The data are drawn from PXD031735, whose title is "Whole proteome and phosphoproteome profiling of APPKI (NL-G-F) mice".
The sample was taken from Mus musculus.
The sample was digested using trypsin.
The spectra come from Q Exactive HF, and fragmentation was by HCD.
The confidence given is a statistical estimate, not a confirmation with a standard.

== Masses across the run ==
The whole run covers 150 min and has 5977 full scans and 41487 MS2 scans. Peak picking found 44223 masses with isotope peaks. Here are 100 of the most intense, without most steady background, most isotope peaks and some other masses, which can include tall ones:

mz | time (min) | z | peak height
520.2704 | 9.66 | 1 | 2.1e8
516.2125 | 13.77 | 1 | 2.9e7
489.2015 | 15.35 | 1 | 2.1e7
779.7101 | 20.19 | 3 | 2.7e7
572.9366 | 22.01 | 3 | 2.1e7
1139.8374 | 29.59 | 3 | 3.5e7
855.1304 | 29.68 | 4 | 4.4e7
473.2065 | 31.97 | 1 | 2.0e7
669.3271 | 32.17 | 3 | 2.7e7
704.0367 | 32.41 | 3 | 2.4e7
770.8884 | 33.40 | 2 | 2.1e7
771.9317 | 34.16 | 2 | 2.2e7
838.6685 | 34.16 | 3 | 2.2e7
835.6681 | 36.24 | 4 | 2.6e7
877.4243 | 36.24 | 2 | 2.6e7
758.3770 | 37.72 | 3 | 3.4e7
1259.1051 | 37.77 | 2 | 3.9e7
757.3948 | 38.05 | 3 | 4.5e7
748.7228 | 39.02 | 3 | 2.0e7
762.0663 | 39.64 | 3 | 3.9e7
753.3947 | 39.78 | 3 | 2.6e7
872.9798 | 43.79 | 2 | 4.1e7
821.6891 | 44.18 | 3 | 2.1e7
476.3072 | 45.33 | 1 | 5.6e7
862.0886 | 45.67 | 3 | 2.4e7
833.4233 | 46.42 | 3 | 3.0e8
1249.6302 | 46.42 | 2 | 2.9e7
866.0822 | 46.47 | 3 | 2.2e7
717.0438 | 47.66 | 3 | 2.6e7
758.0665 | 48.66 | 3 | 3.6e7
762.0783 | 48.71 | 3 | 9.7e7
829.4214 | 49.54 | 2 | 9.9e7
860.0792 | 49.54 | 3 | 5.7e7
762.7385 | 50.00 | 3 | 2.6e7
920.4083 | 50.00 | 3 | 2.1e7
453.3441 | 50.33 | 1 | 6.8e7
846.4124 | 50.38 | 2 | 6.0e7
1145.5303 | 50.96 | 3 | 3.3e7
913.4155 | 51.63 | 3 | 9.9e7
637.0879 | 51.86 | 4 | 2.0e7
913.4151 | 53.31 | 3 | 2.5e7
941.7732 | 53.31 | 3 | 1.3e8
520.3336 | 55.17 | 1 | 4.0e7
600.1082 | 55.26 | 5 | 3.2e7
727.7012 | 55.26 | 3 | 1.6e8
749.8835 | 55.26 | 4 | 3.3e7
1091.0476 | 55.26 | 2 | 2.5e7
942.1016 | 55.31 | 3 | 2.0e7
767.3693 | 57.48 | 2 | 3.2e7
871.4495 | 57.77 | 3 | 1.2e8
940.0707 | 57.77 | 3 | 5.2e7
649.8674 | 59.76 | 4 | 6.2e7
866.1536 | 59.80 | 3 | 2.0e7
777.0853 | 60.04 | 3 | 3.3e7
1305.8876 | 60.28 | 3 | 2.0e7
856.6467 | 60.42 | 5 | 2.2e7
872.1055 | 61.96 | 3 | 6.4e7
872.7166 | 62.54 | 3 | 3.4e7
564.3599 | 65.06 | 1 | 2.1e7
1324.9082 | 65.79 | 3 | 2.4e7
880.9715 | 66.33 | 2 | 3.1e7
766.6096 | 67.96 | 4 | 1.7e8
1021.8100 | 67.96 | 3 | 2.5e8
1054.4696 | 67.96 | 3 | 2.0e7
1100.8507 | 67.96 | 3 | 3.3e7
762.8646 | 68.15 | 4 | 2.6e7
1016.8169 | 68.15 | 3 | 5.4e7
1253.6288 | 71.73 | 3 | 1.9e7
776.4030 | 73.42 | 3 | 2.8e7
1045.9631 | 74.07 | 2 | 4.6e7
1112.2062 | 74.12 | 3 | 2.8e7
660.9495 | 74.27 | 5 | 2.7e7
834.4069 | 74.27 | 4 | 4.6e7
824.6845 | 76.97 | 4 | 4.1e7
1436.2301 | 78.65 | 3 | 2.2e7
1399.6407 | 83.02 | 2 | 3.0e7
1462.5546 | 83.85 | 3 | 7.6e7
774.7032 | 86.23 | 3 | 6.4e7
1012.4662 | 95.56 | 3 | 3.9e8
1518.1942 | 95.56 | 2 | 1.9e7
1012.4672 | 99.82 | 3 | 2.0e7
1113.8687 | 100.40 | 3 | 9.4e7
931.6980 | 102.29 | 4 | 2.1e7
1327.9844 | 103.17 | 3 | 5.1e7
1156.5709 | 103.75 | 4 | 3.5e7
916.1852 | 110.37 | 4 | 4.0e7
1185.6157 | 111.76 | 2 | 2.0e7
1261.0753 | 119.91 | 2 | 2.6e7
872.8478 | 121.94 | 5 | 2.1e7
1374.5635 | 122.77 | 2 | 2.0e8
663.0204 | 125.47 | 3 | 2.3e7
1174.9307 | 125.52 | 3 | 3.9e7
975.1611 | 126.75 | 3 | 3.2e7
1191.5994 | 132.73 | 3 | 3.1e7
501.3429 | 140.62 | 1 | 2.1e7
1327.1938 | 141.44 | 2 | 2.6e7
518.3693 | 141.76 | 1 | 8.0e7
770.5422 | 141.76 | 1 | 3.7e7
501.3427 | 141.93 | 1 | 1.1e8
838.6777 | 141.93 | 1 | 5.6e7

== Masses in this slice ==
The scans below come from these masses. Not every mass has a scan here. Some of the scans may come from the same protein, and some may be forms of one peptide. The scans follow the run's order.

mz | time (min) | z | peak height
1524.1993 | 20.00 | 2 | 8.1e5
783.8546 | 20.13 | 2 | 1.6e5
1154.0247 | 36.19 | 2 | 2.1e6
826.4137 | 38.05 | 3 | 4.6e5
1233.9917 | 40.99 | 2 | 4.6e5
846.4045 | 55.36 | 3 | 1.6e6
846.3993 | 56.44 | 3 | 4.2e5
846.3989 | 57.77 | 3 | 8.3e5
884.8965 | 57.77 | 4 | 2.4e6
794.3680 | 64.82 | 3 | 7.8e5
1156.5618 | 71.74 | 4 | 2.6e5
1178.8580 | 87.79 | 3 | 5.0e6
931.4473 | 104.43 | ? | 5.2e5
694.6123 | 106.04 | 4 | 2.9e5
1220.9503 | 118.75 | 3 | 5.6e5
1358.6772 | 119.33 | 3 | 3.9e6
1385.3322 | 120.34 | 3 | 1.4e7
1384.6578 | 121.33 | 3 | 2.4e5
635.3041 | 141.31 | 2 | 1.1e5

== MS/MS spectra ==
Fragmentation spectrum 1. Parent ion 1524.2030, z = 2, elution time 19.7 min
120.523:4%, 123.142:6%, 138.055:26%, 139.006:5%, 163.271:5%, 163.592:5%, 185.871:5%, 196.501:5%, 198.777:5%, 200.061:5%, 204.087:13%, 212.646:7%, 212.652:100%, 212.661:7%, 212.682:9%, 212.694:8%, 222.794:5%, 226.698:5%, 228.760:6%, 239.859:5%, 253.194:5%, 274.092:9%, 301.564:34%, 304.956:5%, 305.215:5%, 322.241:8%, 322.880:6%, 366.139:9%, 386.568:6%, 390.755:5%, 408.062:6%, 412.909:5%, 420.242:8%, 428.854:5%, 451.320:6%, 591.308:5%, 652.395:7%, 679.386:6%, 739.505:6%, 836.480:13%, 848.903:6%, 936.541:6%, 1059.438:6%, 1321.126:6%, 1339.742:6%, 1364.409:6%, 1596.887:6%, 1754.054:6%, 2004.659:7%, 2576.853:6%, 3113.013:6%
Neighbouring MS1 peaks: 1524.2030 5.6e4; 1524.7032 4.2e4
Ion assignments: y(1)+ (451.320); y(3)+ (652.395); y(5)+ (836.480); b(1)+ (420.242); b(4)+ (591.308); tag ion (305.215)
Leading candidate: [TMTpro]-DGGGENTDEAQPQPQSQS[Phospho]PSSNK[TMTpro] as its M+1 isotope
Match confidence: 40%
Alternatives: [TMTpro]-DGGGENT[Phospho]DEAQPQPQSQSPSSNK[TMTpro] as its M+1 isotope (prob. 10%); [TMTpro]-DGGGENTDEAQPQPQS[Phospho]QSPSSNK[TMTpro] as its M+1 isotope (prob. 10%); none of these (prob. 40%)

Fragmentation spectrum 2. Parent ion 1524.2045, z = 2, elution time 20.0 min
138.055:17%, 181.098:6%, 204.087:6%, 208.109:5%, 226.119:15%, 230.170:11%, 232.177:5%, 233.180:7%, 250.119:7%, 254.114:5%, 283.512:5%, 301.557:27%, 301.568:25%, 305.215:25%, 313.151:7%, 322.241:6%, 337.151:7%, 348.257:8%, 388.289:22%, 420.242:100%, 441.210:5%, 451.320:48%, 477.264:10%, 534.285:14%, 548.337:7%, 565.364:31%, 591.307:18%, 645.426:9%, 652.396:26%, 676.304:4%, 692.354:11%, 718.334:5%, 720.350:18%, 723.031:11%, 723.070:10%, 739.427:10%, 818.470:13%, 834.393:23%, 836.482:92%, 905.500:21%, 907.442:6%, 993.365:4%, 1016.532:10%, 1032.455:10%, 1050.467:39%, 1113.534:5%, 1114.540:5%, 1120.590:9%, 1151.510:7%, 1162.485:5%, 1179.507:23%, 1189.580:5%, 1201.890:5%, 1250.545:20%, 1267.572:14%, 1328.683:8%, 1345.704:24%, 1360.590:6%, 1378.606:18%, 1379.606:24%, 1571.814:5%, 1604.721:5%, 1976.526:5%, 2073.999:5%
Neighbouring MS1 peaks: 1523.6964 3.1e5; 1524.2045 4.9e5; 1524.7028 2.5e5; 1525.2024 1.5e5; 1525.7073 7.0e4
Ion assignments: y(1)+ (451.320); y(2)+ (565.364); y(3)+ (652.396); y(4)+ (739.427); y(5)+ (836.482); b(1)+ (420.242); b(2)+ (477.264); b(3)+ (534.285); b(4)+ (591.307); b(5)+ (720.350); b(6)+ (834.393); b(8)+ (1050.467); b(9)+ (1179.507); b(10)+ (1250.545); b(11)+ (1378.606); y(2)-NH3+ (548.337); y(5)-H2O+ (818.470); y(6)-H3PO4+ (905.500); y(7)-H2O+ (1113.534); y(8)-H3PO4+ (1120.590); y(10)-H3PO4+ (1345.704); b(8)-H2O+ (1032.455); b(9)-NH3+ (1162.485); b(11)-H2O+ (1360.590); a(5)+ (692.354); a(9)+ (1151.510); internal QP (226.119); internal PQS (313.151); internal QPQS (441.210); tag ion (305.215); y(7)-H2O+ isotope (1114.540); b(11)+ isotope (1379.606)
Leading candidate: [TMTpro]-DGGGENTDEAQPQPQSQS[Phospho]PSSNK[TMTpro] as its M+1 isotope
Match confidence: 98%
Alternatives: none found

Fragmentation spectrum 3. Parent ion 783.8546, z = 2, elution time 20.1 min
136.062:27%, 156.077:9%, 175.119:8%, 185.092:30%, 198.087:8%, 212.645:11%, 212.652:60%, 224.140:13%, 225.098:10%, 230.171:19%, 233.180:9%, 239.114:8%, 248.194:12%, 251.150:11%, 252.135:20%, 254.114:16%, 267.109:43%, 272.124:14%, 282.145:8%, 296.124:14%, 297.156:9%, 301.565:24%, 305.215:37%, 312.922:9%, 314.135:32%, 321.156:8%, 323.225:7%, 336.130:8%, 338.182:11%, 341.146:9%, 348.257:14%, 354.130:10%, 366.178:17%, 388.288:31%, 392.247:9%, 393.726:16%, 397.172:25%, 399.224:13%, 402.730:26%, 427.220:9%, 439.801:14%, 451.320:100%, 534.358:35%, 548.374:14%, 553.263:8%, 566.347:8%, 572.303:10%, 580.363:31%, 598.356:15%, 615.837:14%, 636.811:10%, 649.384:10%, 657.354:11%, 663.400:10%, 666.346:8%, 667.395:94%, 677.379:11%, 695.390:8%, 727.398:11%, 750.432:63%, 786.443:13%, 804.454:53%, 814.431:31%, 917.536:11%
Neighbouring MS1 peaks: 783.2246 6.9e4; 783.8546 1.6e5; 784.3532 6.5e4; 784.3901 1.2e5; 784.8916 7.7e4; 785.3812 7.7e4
Ion assignments: y(1)+ (451.320); y(2)+ (598.356); y(3)+ (727.398); y(4)+ (814.431); b(2)+ (185.092); b(3)+ (272.124); y(2)-CH4SO+ (534.358); y(3)-CH4SO+ (663.400); y(4)-CH4SO+ (750.432); b(3)-H2O+ (254.114); b(4)-H3PO4+ (341.146); tag ion (305.215)
Leading candidate: [Acetyl]-AASS[Phospho]SQVSEM[Oxidation]K[TMTpro]
Match confidence: 45%
Alternatives: [Acetyl]-AASSS[Phospho]QVSEM[Oxidation]K[TMTpro] (prob. 40%); [Acetyl]-AAS[Phospho]SSQVSEM[Oxidation]K[TMTpro] (prob. 10%)

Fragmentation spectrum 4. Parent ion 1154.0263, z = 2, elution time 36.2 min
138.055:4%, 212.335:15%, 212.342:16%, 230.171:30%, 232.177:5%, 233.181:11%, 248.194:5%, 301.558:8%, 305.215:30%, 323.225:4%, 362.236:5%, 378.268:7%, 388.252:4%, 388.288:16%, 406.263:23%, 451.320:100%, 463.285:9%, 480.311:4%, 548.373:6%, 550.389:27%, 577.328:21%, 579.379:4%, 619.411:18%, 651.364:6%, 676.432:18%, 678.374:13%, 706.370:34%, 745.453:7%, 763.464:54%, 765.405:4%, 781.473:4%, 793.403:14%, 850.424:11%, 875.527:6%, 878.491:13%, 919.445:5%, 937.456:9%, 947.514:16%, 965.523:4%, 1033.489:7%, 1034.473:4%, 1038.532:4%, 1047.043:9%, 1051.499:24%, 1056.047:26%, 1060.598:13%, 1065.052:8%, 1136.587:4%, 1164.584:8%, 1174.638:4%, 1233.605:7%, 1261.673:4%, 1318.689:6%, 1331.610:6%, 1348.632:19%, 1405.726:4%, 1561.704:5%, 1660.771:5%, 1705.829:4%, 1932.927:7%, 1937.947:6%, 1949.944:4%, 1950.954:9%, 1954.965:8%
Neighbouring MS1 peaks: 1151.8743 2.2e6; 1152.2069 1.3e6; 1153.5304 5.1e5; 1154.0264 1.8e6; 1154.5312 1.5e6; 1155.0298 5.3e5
Ion assignments: y(1)+ (451.320); y(2)+ (550.389); b(1)+ (406.263); b(2)+ (463.285); b(3)+ (577.328); b(4)+ (706.370); b(5)+ (793.403); b(6)+ (850.424); b(7)+ (937.456); b(8)+ (1051.499); b(9)+ (1164.584); y(3)-H3PO4+ (619.411); y(4)-H3PO4+ (676.432); y(5)-H3PO4+ (763.464); y(6)-H3PO4+ (878.491); b(7)-H2O+ (919.445); b(8)-H2O+ (1033.489); b(8)-NH3+ (1034.473); b(10)-H3PO4+ (1233.605); b(11)-H3PO4+ (1348.632); a(1)+ (378.268); a(4)+ (678.374); a(5)+ (765.405); a(9)+ (1136.587); tag ion (305.215)
Leading candidate: [TMTpro]-TGNESGSNLS[Phospho]DSGS[Phospho]VK[TMTpro]
Match confidence: 98%
Alternatives: none found

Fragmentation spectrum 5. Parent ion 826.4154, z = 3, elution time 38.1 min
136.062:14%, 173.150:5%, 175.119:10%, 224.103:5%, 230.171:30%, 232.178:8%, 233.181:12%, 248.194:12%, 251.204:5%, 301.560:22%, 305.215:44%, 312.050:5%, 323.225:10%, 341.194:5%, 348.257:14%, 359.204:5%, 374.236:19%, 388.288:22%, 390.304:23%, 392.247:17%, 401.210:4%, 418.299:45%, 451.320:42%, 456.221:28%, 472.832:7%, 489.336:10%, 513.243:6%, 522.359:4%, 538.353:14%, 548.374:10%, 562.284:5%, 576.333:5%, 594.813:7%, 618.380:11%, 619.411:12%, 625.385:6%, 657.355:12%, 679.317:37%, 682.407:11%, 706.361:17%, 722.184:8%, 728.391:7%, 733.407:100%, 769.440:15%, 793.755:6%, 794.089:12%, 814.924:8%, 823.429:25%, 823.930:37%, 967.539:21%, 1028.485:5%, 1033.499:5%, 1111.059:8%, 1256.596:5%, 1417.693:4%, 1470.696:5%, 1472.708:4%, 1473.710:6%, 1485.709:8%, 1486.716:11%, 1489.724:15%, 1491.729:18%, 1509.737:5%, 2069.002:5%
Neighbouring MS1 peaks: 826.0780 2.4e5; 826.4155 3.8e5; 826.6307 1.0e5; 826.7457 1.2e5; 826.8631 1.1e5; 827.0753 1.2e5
Ion assignments: y(1)+ (451.320); y(2)+ (538.353); y(3)+ (625.385); y(4)+ (682.407); y(5)+ (769.440); y(7)+ (967.539); b(1)+ (418.299); b(2)+ (489.336); b(3)+ (618.380); b(4)+ (733.407); b(8)++ (594.813); y(14)-H3PO4++ (823.429); b(11)-H3PO4++ (706.361); a(1)+ (390.304); internal PSR (341.194); internal DPSR (456.221); internal PSRDG (513.243); tag ion (305.215); y(14)-H3PO4++ isotope (823.930)
Leading candidate: [TMTpro]-IAEDPSRDGPS[Phospho]PTSGSSK[TMTpro] as its M+1 isotope
Match confidence: 98%
Alternatives: none found

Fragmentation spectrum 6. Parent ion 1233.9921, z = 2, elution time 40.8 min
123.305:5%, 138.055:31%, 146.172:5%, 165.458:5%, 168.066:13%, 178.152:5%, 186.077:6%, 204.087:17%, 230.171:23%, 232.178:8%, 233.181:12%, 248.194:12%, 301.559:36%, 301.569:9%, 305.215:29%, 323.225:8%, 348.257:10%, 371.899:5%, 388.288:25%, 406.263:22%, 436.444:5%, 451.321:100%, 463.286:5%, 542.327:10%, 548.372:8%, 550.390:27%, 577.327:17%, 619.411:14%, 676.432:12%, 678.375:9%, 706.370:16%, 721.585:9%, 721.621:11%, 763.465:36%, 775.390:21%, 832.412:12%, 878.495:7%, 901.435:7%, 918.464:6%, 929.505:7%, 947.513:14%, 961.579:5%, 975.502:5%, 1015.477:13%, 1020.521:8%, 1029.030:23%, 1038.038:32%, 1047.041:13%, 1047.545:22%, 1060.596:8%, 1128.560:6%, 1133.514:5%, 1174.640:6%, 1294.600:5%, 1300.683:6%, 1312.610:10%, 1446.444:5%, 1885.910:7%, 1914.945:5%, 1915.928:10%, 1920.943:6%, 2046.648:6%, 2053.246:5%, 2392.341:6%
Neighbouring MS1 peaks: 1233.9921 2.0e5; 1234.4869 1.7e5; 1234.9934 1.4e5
Relative to scan 4, this peptide measures about 159.93 Da heavier. Shared peaks include that scan's b(1)+, b(2)+, b(3)+, b(4)+, y(1)+ and y(2)+.
Ion assignments: y(1)+ (451.321); y(2)+ (550.390); b(1)+ (406.263); b(2)+ (463.286); b(3)+ (577.327); b(4)+ (706.370); y(3)-H3PO4+ (619.411); y(4)-H3PO4+ (676.432); y(5)-H3PO4+ (763.465); y(6)-H3PO4+ (878.495); b(5)-H3PO4+ (775.390); b(6)-H3PO4+ (832.412); a(4)+ (678.375); tag ion (305.215)
Leading candidate: [TMTpro]-TGNES[Phospho]GS[Phospho]NLS[Phospho]DSGS[Phospho]VK[TMTpro]
Match confidence: 98%
Alternatives: none found

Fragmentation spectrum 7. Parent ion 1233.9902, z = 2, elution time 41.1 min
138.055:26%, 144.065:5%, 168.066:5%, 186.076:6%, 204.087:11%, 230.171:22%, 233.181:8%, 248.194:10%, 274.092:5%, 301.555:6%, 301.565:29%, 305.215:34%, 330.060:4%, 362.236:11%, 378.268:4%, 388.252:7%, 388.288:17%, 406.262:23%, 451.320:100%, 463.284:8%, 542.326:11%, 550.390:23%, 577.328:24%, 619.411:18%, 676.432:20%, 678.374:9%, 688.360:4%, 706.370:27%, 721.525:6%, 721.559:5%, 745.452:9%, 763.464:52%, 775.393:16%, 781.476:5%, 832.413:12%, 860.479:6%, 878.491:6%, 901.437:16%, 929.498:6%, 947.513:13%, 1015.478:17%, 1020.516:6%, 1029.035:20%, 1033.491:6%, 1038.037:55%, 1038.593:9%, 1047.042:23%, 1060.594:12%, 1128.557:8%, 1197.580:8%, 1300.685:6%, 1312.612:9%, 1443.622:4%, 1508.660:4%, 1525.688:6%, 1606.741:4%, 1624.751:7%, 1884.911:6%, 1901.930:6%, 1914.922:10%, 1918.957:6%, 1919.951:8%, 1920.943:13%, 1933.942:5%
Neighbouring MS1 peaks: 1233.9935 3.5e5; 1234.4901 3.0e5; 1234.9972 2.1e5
The same precursor as scan 6 and at about the same time. Recurring here: that scan's b(1)+, b(2)+, b(3)+, b(4)+, y(1)+ and y(2)+.
Ion assignments: y(1)+ (451.320); y(2)+ (550.390); b(1)+ (406.262); b(2)+ (463.284); b(3)+ (577.328); b(4)+ (706.370); y(3)-H3PO4+ (619.411); y(4)-H3PO4+ (676.432); y(5)-H3PO4+ (763.464); y(6)-H3PO4+ (878.491); b(4)-H2O+ (688.360); b(5)-H3PO4+ (775.393); b(6)-H3PO4+ (832.413); a(1)+ (378.268); a(4)+ (678.374); tag ion (305.215)
Leading candidate: [TMTpro]-TGNES[Phospho]GS[Phospho]NLS[Phospho]DSGS[Phospho]VK[TMTpro]
Match confidence: 95%
Alternatives: none found

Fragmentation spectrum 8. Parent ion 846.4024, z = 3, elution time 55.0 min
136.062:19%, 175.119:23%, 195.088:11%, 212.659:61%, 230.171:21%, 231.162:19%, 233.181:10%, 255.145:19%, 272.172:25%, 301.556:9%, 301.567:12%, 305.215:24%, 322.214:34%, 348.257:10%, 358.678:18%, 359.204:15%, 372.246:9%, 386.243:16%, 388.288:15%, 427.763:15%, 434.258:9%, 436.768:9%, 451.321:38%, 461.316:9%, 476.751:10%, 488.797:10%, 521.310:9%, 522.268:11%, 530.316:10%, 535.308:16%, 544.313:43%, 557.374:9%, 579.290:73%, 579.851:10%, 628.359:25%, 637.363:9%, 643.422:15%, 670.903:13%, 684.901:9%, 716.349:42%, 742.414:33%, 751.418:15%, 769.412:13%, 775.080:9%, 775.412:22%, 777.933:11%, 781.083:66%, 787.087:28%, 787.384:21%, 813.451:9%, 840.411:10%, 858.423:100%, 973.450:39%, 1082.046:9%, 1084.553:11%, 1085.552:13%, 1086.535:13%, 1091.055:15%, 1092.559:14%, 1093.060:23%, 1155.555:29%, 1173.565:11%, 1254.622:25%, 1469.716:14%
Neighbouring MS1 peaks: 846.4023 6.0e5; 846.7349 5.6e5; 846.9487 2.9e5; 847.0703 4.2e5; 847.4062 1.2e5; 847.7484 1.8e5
Ion assignments: y(1)+ (175.119); y(2)+ (272.172); y(3)+ (359.204); y(4)+ (522.268); y(5)+ (579.290); y(6)+ (716.349); y(6)++ (358.678); y(7)+ (787.384); y(8)+ (858.423); y(9)+ (973.450); y(10)+ (1086.535); b(1)+ (461.316); b(1)++ (231.162); y(2)-NH3+ (255.145); y(11)-H3PO4+ (1155.555); y(12)-H3PO4+ (1254.622); y(14)-H3PO4+ (1469.716); b(2)-NH3+ (557.374); b(3)-H3PO4+ (643.422); b(3)-H3PO4++ (322.214); b(4)-H3PO4++ (386.243); b(5)-H3PO4++ (436.768); b(5)-H2O++ (476.751); b(7)-H3PO4++ (544.313); internal HG (195.088); tag ion (305.215)
Leading candidate: [TMTpro]-RIS[Phospho]QTSQVS[Phospho]IDAAHGYSPR
Match confidence: 98%
Alternatives: none found

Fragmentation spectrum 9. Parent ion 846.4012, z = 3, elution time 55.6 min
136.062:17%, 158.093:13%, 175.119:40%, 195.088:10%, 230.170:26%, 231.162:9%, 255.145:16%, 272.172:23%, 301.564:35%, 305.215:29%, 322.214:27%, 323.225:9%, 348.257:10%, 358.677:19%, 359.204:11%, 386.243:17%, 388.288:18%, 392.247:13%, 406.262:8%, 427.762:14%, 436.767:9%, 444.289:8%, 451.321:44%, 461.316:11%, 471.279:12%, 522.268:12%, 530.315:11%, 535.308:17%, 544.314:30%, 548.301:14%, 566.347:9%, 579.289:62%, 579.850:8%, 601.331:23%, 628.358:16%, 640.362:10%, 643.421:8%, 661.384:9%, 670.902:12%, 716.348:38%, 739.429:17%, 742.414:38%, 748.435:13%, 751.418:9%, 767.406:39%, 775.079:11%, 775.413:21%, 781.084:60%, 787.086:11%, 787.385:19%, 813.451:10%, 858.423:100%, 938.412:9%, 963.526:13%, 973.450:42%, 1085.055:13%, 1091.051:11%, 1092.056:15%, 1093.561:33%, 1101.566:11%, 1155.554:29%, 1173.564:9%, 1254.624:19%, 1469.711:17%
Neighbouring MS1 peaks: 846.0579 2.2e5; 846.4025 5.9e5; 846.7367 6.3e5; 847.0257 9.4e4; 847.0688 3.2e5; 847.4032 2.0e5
Same precursor as scan 8. Recurring here: scan 8's y(3)+, y(4)+, y(5)+, y(6)+, y(6)++, y(7)+, y(8)+ and y(9)+.
Ion assignments: y(1)+ (175.119); y(2)+ (272.172); y(3)+ (359.204); y(4)+ (522.268); y(5)+ (579.289); y(6)+ (716.348); y(6)++ (358.677); y(7)+ (787.385); y(8)+ (858.423); y(9)+ (973.450); b(1)+ (461.316); b(1)++ (231.162); y(1)-NH3+ (158.093); y(2)-NH3+ (255.145); y(11)-H3PO4+ (1155.554); y(12)-H3PO4+ (1254.624); y(14)-H3PO4+ (1469.711); b(3)-H3PO4+ (643.421); b(3)-H3PO4++ (322.214); b(4)-H3PO4++ (386.243); b(5)-H3PO4++ (436.767); b(7)-H3PO4++ (544.314); internal HG (195.088); tag ion (305.215)
Leading candidate: [TMTpro]-RIS[Phospho]QTSQVS[Phospho]IDAAHGYSPR
Match confidence: 98%
Alternatives: none found

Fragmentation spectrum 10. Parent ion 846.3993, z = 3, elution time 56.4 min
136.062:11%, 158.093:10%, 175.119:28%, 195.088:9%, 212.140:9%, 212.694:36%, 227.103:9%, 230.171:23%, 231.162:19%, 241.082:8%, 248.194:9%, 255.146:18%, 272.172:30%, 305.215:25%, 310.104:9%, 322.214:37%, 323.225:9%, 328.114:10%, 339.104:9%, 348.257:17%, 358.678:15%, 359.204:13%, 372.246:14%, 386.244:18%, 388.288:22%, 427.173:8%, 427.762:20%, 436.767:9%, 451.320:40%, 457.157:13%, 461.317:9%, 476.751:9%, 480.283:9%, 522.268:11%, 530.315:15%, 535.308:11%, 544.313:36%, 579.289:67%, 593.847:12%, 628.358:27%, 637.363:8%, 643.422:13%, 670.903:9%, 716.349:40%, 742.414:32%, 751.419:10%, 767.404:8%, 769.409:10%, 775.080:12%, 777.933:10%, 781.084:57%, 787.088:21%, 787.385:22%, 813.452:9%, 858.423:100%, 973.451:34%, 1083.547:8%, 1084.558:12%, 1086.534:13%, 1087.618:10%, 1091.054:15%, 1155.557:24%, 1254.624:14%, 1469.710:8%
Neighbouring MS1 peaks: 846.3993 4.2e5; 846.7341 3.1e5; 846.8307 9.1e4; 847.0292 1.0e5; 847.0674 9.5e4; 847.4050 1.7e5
The same precursor as scan 9. Recurring here: that scan's y(3)+, y(4)+, y(5)+, y(6)+, y(6)++, y(7)+, y(8)+ and y(9)+.
Ion assignments: y(1)+ (175.119); y(2)+ (272.172); y(3)+ (359.204); y(4)+ (522.268); y(5)+ (579.289); y(6)+ (716.349); y(6)++ (358.678); y(7)+ (787.385); y(8)+ (858.423); y(9)+ (973.451); y(10)+ (1086.534); b(1)+ (461.317); b(1)++ (231.162); y(1)-NH3+ (158.093); y(2)-NH3+ (255.146); y(11)-H3PO4+ (1155.557); y(12)-H3PO4+ (1254.624); y(14)-H3PO4+ (1469.710); b(3)-H3PO4+ (643.422); b(3)-H3PO4++ (322.214); b(4)-H3PO4++ (386.244); b(5)-H3PO4++ (436.767); b(5)-H2O++ (476.751); b(6)-H3PO4++ (480.283); b(7)-H3PO4+ (1087.618); b(7)-H3PO4++ (544.313); b(8)-H3PO4++ (593.847); internal HG (195.088); tag ion (305.215)
Leading candidate: [TMTpro]-RIS[Phospho]QTSQVS[Phospho]IDAAHGYSPR
Match confidence: 99%
Alternatives: none found

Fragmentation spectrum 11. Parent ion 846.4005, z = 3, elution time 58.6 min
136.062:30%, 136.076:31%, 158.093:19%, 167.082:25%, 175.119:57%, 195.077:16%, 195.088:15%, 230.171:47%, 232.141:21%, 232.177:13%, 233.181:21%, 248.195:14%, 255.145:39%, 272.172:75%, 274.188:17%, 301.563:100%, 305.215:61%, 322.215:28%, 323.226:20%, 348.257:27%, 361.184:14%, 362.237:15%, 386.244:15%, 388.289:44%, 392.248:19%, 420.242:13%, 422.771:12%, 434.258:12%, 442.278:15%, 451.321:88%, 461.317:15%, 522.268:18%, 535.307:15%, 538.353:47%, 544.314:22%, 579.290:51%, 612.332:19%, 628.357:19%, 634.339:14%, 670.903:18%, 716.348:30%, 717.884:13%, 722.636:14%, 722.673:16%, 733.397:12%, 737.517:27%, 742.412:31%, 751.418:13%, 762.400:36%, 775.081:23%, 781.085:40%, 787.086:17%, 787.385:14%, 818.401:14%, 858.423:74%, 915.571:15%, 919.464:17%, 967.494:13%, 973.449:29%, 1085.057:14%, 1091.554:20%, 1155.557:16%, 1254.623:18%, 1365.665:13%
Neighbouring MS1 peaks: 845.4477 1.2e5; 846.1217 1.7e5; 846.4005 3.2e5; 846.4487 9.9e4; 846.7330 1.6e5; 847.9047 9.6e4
Same precursor as scan 9, but 3 min later. Shared peaks include scan 9's y(1)+, y(2)+, y(4)+, y(5)+, y(6)+, y(7)+, y(8)+ and y(9)+.
Ion assignments: y(1)+ (175.119); y(2)+ (272.172); y(4)+ (522.268); y(5)+ (579.290); y(6)+ (716.348); y(7)+ (787.385); y(8)+ (858.423); y(9)+ (973.449); b(1)+ (461.317); y(1)-NH3+ (158.093); y(2)-NH3+ (255.145); y(11)-H3PO4+ (1155.557); y(12)-H3PO4+ (1254.623); b(3)-H3PO4++ (322.215); b(4)-H3PO4++ (386.244); b(7)-H3PO4++ (544.314); imm Y (136.076); tag ion (305.215)
Leading candidate: [TMTpro]-RIS[Phospho]QTSQVS[Phospho]IDAAHGYSPR
Match confidence: 98%
Alternatives: none found

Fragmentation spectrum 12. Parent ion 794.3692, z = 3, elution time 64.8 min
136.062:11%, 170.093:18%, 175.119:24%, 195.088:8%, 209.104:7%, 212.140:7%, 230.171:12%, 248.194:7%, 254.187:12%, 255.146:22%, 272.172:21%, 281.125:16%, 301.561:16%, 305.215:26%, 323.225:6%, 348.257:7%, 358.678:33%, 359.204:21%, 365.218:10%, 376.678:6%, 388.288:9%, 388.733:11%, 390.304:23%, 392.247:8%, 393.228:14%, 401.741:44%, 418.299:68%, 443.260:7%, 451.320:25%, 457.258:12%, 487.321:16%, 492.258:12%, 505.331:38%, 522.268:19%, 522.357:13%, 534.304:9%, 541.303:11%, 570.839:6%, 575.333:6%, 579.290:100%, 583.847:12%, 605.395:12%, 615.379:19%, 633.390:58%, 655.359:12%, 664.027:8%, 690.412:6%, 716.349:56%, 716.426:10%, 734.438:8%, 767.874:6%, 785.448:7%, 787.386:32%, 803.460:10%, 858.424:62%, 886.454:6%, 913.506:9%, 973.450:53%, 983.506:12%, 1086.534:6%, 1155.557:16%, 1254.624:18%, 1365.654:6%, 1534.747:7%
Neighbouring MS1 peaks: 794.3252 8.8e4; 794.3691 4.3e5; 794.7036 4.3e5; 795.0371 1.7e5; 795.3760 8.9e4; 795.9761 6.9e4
Compared with scan 10, the neutral mass is about 156.09 Da lighter. Shared peaks include scan 10's y(4)+, y(5)+, y(6)+, y(6)++, y(7)+, y(8)+, y(9)+ and y(10)+.
Ion assignments: y(1)+ (175.119); y(2)+ (272.172); y(3)+ (359.204); y(4)+ (522.268); y(5)+ (579.290); y(6)+ (716.349); y(6)++ (358.678); y(7)+ (787.386); y(8)+ (858.424); y(9)+ (973.450); y(10)+ (1086.534); b(1)+ (418.299); b(2)+ (505.331); b(3)+ (633.390); b(4)+ (734.438); y(2)-NH3+ (255.146); y(11)-H3PO4+ (1155.557); y(12)-H3PO4+ (1254.624); b(2)-H2O+ (487.321); b(3)-H2O+ (615.379); b(4)-H2O+ (716.426); b(5)-H3PO4+ (803.460); a(1)+ (390.304); a(3)+ (605.395); internal HG (195.088); internal AH (209.104); tag ion (305.215)
Leading candidate: [TMTpro]-ISQTS[Phospho]QVS[Phospho]IDAAHGYSPR
Match confidence: 98%
Alternatives: none found

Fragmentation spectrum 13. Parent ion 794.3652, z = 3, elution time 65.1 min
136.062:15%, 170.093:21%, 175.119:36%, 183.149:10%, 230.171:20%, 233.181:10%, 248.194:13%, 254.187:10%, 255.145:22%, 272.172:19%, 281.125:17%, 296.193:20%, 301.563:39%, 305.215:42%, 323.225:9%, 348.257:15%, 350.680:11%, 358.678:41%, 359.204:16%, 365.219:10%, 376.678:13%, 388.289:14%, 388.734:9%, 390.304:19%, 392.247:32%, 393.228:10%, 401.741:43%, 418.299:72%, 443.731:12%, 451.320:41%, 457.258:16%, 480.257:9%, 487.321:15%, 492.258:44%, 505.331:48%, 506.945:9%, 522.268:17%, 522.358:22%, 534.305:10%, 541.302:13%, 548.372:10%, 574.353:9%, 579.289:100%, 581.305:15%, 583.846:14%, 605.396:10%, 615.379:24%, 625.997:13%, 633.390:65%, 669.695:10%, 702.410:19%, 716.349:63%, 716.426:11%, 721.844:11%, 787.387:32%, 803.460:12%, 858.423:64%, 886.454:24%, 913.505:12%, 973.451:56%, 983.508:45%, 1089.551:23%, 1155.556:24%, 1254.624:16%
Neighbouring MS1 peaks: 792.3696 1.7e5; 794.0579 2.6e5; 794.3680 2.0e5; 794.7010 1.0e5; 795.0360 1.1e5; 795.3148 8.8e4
Same precursor as scan 12 and at about the same time. Recurring here: scan 12's y(3)+, y(4)+, y(5)+, y(6)+, y(6)++, y(7)+, y(8)+ and y(9)+.
Ion assignments: y(1)+ (175.119); y(2)+ (272.172); y(3)+ (359.204); y(4)+ (522.268); y(5)+ (579.289); y(6)+ (716.349); y(6)++ (358.678); y(7)+ (787.387); y(8)+ (858.423); y(9)+ (973.451); b(1)+ (418.299); b(2)+ (505.331); b(3)+ (633.390); y(2)-NH3+ (255.145); y(11)-H3PO4+ (1155.556); y(12)-H3PO4+ (1254.624); b(2)-H2O+ (487.321); b(3)-H2O+ (615.379); b(4)-H2O+ (716.426); b(5)-H3PO4+ (803.460); a(1)+ (390.304); a(3)+ (605.396); tag ion (305.215)
Leading candidate: [TMTpro]-ISQTS[Phospho]QVS[Phospho]IDAAHGYSPR
Match confidence: 55%
Alternatives: [TMTpro]-ISQT[Phospho]SQVS[Phospho]IDAAHGYSPR (prob. 40%)

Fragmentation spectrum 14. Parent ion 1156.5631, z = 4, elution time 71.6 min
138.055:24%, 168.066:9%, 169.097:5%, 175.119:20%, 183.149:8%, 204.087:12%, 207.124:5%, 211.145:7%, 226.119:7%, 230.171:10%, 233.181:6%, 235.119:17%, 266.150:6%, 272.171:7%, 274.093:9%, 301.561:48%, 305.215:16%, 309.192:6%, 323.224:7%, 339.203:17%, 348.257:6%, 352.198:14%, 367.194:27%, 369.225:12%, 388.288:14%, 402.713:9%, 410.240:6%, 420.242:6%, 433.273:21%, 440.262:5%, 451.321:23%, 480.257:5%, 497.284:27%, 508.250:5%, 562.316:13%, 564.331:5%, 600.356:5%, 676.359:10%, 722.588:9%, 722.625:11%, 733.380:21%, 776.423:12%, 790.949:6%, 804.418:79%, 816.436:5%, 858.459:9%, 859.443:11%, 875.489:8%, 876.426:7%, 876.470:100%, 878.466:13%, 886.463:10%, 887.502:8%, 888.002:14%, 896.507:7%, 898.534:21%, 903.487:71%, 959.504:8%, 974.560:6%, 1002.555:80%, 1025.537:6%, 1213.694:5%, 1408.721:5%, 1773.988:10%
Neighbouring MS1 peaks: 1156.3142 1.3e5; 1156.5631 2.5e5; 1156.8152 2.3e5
Ion assignments: y(1)+ (175.119); y(2)+ (272.171); y(3)+ (369.225); y(4)+ (440.262); y(5)+ (497.284); y(9)+ (876.470); b(1)+ (433.273); b(2)+ (562.316); b(3)+ (676.359); b(4)+ (733.380); b(5)+ (804.418); b(6)+ (903.487); b(7)+ (1002.555); y(3)-NH3+ (352.198); y(5)-NH3+ (480.257); y(9)-NH3+ (859.443); y(10)-H3PO4+ (959.504); y(15)-H3PO4+ (1773.988); y(15)-H3PO4++ (887.502); b(6)-NH3+ (886.463); a(5)+ (776.423); a(6)+ (875.489); a(7)+ (974.560); internal PA (169.097); internal PL-CO (183.149); internal PH-CO (207.124); internal PL (211.145); internal PQ (226.119); internal PH (235.119); internal PAP (266.150); internal PLQ (339.203); internal PLQA (410.240); internal PPANGA (508.250); tag ion (305.215); y(15)-H3PO4++ isotope (888.002)
Leading candidate: [TMTpro]-QENGAVVPLQAGDGEEGPAPQPHS[Phospho]PPSTK[TMTpro]T[Phospho]PPANGAPPR as its M+2 isotope
Match confidence: 45%
Alternatives: [TMTpro]-QENGAVVPLQAGDGEEGPAPQPHS[Phospho]PPS[Phospho]TK[TMTpro]TPPANGAPPR as its M+2 isotope (prob. 15%); [TMTpro]-QENGAVVPLQAGDGEEGPAPQ[Deamidated]PHS[Phospho]PPS[Phospho]TK[TMTpro]TPPANGAPPR as its M+1 isotope (prob. 10%); [TMTpro]-QENGAVVPLQAGDGEEGPAPQPHS[Phospho]PPST[Phospho]K[TMTpro]TPPANGAPPR as its M+2 isotope (prob. 10%); none of these (prob. 20%)

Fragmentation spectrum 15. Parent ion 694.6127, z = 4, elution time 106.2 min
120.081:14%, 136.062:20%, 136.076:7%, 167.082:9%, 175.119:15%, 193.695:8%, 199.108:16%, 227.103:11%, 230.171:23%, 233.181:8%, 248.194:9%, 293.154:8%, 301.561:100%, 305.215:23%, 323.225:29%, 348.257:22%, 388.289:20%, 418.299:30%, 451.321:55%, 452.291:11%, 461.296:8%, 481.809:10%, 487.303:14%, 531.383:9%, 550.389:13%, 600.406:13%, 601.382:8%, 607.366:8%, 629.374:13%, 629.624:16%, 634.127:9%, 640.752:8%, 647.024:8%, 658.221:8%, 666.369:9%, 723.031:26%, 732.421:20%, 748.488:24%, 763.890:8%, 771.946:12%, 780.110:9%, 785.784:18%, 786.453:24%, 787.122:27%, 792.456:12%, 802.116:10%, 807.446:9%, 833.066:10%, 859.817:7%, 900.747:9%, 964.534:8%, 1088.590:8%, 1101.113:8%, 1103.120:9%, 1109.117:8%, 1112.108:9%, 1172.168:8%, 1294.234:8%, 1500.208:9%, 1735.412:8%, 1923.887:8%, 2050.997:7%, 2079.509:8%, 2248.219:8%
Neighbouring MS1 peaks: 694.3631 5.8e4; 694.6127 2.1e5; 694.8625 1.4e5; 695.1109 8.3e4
Ion assignments: y(1)+ (451.321); y(2)+ (550.389); y(4)+ (748.488); y(8)++ (601.382); b(1)+ (418.299); b(2)+ (531.383); b(3)-H3PO4+ (600.406); b(5)-H3PO4++ (452.291); imm F (120.081); tag ion (305.215)
Leading candidate: [TMTpro]-LLS[Phospho]FRS[Phospho]M[Oxidation]EETRPVPTVK[TMTpro] as its M+1 isotope
Match confidence: 70%
Alternatives: [TMTpro]-LLS[Phospho]FRSM[Oxidation]EET[Phospho]RPVPTVK[TMTpro] as its M+1 isotope (prob. 20%)

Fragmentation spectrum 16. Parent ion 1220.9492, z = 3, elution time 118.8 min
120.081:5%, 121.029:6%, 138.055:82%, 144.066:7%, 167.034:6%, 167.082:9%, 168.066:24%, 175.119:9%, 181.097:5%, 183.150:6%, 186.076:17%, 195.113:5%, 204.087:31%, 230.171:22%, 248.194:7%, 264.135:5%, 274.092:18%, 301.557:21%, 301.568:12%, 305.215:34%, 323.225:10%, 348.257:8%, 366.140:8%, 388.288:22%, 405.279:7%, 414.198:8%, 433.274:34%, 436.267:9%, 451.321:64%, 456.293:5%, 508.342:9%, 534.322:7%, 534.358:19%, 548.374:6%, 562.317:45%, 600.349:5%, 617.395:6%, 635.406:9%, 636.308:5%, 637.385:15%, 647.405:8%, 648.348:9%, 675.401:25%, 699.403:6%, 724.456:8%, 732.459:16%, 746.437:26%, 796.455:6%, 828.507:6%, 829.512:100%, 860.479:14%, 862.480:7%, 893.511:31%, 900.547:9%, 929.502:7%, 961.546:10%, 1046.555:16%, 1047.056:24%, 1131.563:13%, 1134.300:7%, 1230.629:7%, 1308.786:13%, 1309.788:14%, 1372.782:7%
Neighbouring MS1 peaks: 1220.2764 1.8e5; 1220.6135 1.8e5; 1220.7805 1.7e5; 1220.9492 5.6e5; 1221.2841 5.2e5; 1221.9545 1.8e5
Ion assignments: y(1)+ (451.321); y(3)+ (699.403); y(4)+ (796.455); y(5)+ (893.511); y(10)+ (1372.782); b(1)+ (433.274); b(2)+ (562.317); b(3)+ (675.401); b(4)+ (746.437); b(5)+ (860.479); y(2)-CH4SO+ (534.358); y(3)-CH4SO+ (635.406); y(4)-CH4SO+ (732.459); y(5)-CH4SO+ (829.512); y(6)-CH4SO+ (900.547); y(10)-CH4SO+ (1308.786); b(6)-H3PO4+ (929.502); b(8)-H3PO4+ (1131.563); b(9)-H3PO4+ (1230.629); a(1)+ (405.279); a(2)+ (534.322); a(3)+ (647.405); tag ion (305.215); y(10)-CH4SO+ isotope (1309.788)
Leading candidate: [TMTpro]-QELANS[Phospho]SDVTLPDRPLS[Phospho]PPLTAPPTM[Oxidation]K[TMTpro] as its M+1 isotope
Match confidence: 40%
Alternatives: [TMTpro]-QELANSS[Phospho]DVTLPDRPLS[Phospho]PPLTAPPTM[Oxidation]K[TMTpro] as its M+1 isotope (prob. 30%); [TMTpro]-QELANS[Phospho]SDVT[Phospho]LPDRPLSPPLTAPPTM[Oxidation]K[TMTpro] as its M+1 isotope (prob. 15%); [TMTpro]-QELANSS[Phospho]DVT[Phospho]LPDRPLSPPLTAPPTM[Oxidation]K[TMTpro] as its M+1 isotope (prob. 10%)

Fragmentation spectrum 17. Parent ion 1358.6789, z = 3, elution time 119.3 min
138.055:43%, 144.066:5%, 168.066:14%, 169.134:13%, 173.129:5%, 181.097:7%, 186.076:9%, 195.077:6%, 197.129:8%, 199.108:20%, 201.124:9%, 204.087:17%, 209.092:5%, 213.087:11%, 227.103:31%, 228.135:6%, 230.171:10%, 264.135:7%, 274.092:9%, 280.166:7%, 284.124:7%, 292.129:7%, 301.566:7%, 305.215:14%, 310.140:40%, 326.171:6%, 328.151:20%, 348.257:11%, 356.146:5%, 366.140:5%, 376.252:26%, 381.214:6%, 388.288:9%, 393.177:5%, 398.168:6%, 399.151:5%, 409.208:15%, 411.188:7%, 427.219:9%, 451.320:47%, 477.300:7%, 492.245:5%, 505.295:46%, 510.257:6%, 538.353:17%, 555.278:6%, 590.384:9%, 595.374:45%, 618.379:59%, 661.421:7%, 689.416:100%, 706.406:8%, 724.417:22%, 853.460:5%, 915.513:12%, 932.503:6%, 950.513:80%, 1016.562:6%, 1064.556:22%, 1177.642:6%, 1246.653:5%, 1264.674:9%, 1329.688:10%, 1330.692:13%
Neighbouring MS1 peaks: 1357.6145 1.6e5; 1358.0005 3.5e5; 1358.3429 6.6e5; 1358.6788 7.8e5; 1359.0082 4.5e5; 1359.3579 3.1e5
Ion assignments: y(1)+ (451.320); y(2)+ (538.353); y(3)+ (595.374); y(4)+ (724.417); y(5)+ (853.460); y(6)+ (950.513); y(7)+ (1064.556); y(8)+ (1177.642); y(9)+ (1264.674); b(1)+ (376.252); b(2)+ (505.295); b(3)+ (618.379); b(4)+ (689.416); b(6)+ (915.513); b(7)+ (1016.562); b(9)+ (1246.653); y(4)-H2O+ (706.406); y(6)-H2O+ (932.503); b(10)-H3PO4+ (1329.688); a(1)+ (348.257); a(2)+ (477.300); a(3)+ (590.384); a(4)+ (661.421); internal PV-CO (169.134); internal TV-CO (173.129); internal TP-H2O (181.097); internal PV (197.129); internal TP (199.108); internal TV (201.124); internal PE-H2O (209.092); internal PE (227.103); internal VQ (228.135); internal PET-H2O (310.140); internal PVE (326.171); internal PET (328.151); internal PEE (356.146); internal PVET (427.219); internal PETVQ (555.278); tag ion (305.215); b(10)-H3PO4+ isotope (1330.692)
Leading candidate: [TMTpro]-AELAPETTET[Phospho]PVETPETVQATDLSLNPEEGSK[TMTpro] as its M+2 isotope
Match confidence: 55%
Alternatives: [TMTpro]-AELAPETTETPVET[Phospho]PETVQATDLSLNPEEGSK[TMTpro] as its M+2 isotope (prob. 25%); [TMTpro]-AELAPETTETPVETPETVQAT[Phospho]DLSLNPEEGSK[TMTpro] as its M+2 isotope (prob. 5%); [TMTpro]-AELAPETTETPVETPET[Phospho]VQATDLSLNPEEGSK[TMTpro] as its M+2 isotope (prob. 5%)

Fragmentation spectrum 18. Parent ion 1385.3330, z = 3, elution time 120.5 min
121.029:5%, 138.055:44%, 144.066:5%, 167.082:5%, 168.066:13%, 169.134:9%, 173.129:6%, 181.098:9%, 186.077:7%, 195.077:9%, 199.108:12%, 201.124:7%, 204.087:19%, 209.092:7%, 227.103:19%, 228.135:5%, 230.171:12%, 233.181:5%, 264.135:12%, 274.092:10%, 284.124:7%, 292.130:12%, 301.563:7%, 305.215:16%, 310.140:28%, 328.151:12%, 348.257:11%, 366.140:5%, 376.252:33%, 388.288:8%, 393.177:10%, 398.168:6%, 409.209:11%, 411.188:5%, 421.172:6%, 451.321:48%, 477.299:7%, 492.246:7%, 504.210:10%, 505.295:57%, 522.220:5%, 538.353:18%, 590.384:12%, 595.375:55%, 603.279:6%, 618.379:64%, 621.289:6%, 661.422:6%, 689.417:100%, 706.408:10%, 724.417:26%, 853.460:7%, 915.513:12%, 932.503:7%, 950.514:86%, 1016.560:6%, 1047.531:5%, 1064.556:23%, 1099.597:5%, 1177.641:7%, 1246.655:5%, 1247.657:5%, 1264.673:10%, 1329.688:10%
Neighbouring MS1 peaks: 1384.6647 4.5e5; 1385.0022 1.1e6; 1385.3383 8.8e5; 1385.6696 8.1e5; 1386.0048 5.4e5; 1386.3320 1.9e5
Ion assignments: y(1)+ (451.321); y(2)+ (538.353); y(3)+ (595.375); y(4)+ (724.417); y(5)+ (853.460); y(6)+ (950.514); y(7)+ (1064.556); y(8)+ (1177.641); y(9)+ (1264.673); b(1)+ (376.252); b(2)+ (505.295); b(3)+ (618.379); b(4)+ (689.417); b(6)+ (915.513); b(7)+ (1016.560); b(9)+ (1246.655); y(4)-H2O+ (706.408); y(6)-H2O+ (932.503); y(7)-NH3+ (1047.531); y(9)-NH3+ (1247.657); b(8)-H2O+ (1099.597); b(10)-H3PO4+ (1329.688); a(1)+ (348.257); a(2)+ (477.299); a(3)+ (590.384); a(4)+ (661.422); internal TV-CO (173.129); internal PE-CO (199.108); internal TV (201.124); internal PE-H2O (209.092); internal PE (227.103); internal VQ (228.135); internal PET-H2O (310.140); internal PET (328.151); tag ion (305.215)
Leading candidate: [TMTpro]-AELAPETTET[Phospho]PVET[Phospho]PETVQATDLSLNPEEGSK[TMTpro] as its M+2 isotope
Match confidence: 55%
Alternatives: [TMTpro]-AELAPETTET[Phospho]PVETPETVQAT[Phospho]DLSLNPEEGSK[TMTpro] as its M+2 isotope (prob. 15%); [TMTpro]-AELAPETTET[Phospho]PVETPET[Phospho]VQATDLSLNPEEGSK[TMTpro] as its M+2 isotope (prob. 15%); none of these (prob. 15%)

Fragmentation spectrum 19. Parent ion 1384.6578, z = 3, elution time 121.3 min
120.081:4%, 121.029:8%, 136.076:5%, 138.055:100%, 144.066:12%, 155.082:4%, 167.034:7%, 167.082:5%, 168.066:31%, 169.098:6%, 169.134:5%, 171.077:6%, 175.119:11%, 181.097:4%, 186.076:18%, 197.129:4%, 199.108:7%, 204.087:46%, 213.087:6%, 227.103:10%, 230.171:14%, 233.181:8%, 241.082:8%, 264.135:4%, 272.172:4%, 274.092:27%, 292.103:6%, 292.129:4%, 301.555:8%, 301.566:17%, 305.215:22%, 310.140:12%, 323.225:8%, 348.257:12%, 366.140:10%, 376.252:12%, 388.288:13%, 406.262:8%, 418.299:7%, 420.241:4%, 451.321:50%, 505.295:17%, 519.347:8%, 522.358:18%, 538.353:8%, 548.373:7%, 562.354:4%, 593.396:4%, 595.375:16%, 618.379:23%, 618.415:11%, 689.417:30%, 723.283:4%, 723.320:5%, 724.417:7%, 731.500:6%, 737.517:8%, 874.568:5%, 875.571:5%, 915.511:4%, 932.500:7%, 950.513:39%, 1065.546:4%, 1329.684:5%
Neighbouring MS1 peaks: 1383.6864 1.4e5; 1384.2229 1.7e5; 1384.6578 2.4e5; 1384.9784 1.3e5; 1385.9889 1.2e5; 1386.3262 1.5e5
Ion assignments: y(1)+ (451.321); y(2)+ (538.353); y(3)+ (595.375); y(4)+ (724.417); y(6)+ (950.513); b(1)+ (376.252); b(2)+ (505.295); b(3)+ (618.379); b(4)+ (689.417); b(6)+ (915.511); y(6)-H2O+ (932.500); b(10)-H3PO4+ (1329.684); a(1)+ (348.257); tag ion (305.215)
Leading candidate: [TMTpro]-AELAPETTET[Phospho]PVET[Phospho]PETVQATDLSLNPEEGSK[TMTpro]
Match confidence: 25%
Alternatives: [TMTpro]-AELAPET[Phospho]TETPVET[Phospho]PETVQATDLSLNPEEGSK[TMTpro] (prob. 10%); [TMTpro]-AELAPETTET[Phospho]PVETPETVQATDLS[Phospho]LNPEEGSK[TMTpro] (prob. 10%); [TMTpro]-AELAPETTET[Phospho]PVETPET[Phospho]VQATDLSLNPEEGSK[TMTpro] (prob. 5%); none of these (prob. 50%)

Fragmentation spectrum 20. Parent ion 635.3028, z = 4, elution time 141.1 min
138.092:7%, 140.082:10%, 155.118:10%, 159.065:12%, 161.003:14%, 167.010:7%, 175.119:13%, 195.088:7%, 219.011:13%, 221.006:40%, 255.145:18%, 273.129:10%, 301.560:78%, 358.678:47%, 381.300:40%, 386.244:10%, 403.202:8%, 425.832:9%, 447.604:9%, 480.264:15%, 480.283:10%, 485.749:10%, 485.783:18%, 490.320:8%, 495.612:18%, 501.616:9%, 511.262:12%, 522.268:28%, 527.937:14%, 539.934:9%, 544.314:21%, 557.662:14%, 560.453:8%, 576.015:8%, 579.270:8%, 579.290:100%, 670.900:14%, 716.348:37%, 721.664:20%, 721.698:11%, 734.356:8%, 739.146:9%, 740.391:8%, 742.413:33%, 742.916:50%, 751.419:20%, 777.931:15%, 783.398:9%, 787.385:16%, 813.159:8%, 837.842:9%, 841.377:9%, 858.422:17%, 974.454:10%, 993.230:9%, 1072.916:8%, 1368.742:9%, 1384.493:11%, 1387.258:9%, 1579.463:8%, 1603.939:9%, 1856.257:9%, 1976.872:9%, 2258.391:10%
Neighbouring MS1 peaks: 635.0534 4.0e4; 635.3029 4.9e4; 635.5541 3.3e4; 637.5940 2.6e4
Ion assignments: y(1)+ (175.119); y(4)+ (522.268); y(5)+ (579.290); y(6)+ (716.348); y(6)++ (358.678); y(7)+ (787.385); y(8)+ (858.422); y(2)-NH3+ (255.145); b(4)-H3PO4++ (386.244); b(6)-H3PO4++ (480.283); b(7)-H3PO4++ (544.314)
Leading candidate: [TMTpro]-RIS[Phospho]QTSQVS[Phospho]IDAAHGYSPR as its M+1 isotope
Match confidence: 85%
Alternatives: [TMTpro]-RISQT[Phospho]SQVS[Phospho]IDAAHGYSPR as its M+1 isotope (prob. 5%)

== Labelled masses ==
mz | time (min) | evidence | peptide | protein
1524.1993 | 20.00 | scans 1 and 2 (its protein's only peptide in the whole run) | [TMTpro]-DGGGENTDEAQPQPQSQS[Phospho]PSSNK[TMTpro] as its M+1 isotope | Ppp2r5d (rests on one peptide)
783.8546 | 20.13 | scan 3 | [Acetyl]-AASS[Phospho]SQVSEM[Oxidation]K[TMTpro] (site uncertain) | Prrt2
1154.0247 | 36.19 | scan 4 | [TMTpro]-TGNESGSNLS[Phospho]DSGS[Phospho]VK[TMTpro] | Clip2
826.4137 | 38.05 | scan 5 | [TMTpro]-IAEDPSRDGPS[Phospho]PTSGSSK[TMTpro] as its M+1 isotope | Ryr2
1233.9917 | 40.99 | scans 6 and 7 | [TMTpro]-TGNES[Phospho]GS[Phospho]NLS[Phospho]DSGS[Phospho]VK[TMTpro] | Clip2
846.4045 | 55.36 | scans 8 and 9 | [TMTpro]-RIS[Phospho]QTSQVS[Phospho]IDAAHGYSPR | Ryr2
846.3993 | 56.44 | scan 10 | [TMTpro]-RIS[Phospho]QTSQVS[Phospho]IDAAHGYSPR | Ryr2
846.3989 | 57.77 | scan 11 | [TMTpro]-RIS[Phospho]QTSQVS[Phospho]IDAAHGYSPR | Ryr2
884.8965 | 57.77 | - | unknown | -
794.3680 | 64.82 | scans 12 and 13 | [TMTpro]-ISQTS[Phospho]QVS[Phospho]IDAAHGYSPR | Ryr2
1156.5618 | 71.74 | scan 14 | [TMTpro]-QENGAVVPLQAGDGEEGPAPQPHS[Phospho]PPSTK[TMTpro]T[Phospho]PPANGAPPR as its M+2 isotope (only a guess) | Prrt2, if the peptide is right
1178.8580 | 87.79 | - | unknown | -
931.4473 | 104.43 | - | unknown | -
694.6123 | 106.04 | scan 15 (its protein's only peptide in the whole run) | [TMTpro]-LLS[Phospho]FRS[Phospho]M[Oxidation]EETRPVPTVK[TMTpro] as its M+1 isotope (site uncertain) | Zzef1 (rests on one peptide)
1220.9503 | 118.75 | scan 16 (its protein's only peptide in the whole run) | [TMTpro]-QELANS[Phospho]SDVTLPDRPLS[Phospho]PPLTAPPTM[Oxidation]K[TMTpro] as its M+1 isotope (site uncertain) | Rap1gap2 (rests on one peptide)
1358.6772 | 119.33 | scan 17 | [TMTpro]-AELAPETTET[Phospho]PVETPETVQATDLSLNPEEGSK[TMTpro] as its M+2 isotope (site uncertain) | Prrt2
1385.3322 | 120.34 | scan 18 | [TMTpro]-AELAPETTET[Phospho]PVET[Phospho]PETVQATDLSLNPEEGSK[TMTpro] as its M+2 isotope (site uncertain) | Prrt2
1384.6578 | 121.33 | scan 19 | [TMTpro]-AELAPETTET[Phospho]PVET[Phospho]PETVQATDLSLNPEEGSK[TMTpro] (only a guess) | Prrt2, if the peptide is right
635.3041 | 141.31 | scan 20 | [TMTpro]-RIS[Phospho]QTSQVS[Phospho]IDAAHGYSPR as its M+1 isotope (site uncertain) | Ryr2

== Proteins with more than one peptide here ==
- Scans 3, 17 and 18: 2 peptides of Proline-rich transmembrane protein 2 (Prrt2, E9PUL5). These scans cover residues 2-12 and 65-96 of its 346 residues. Scans 14 and 19 may belong here too.
- Scans 5, 8, 9, 10, 11, 12, 13 and 20: 3 peptides of Ryanodine receptor 2 (Ryr2, E9Q401). These scans cover residues 2352-2369 and 2805-2823 of its 4966 residues.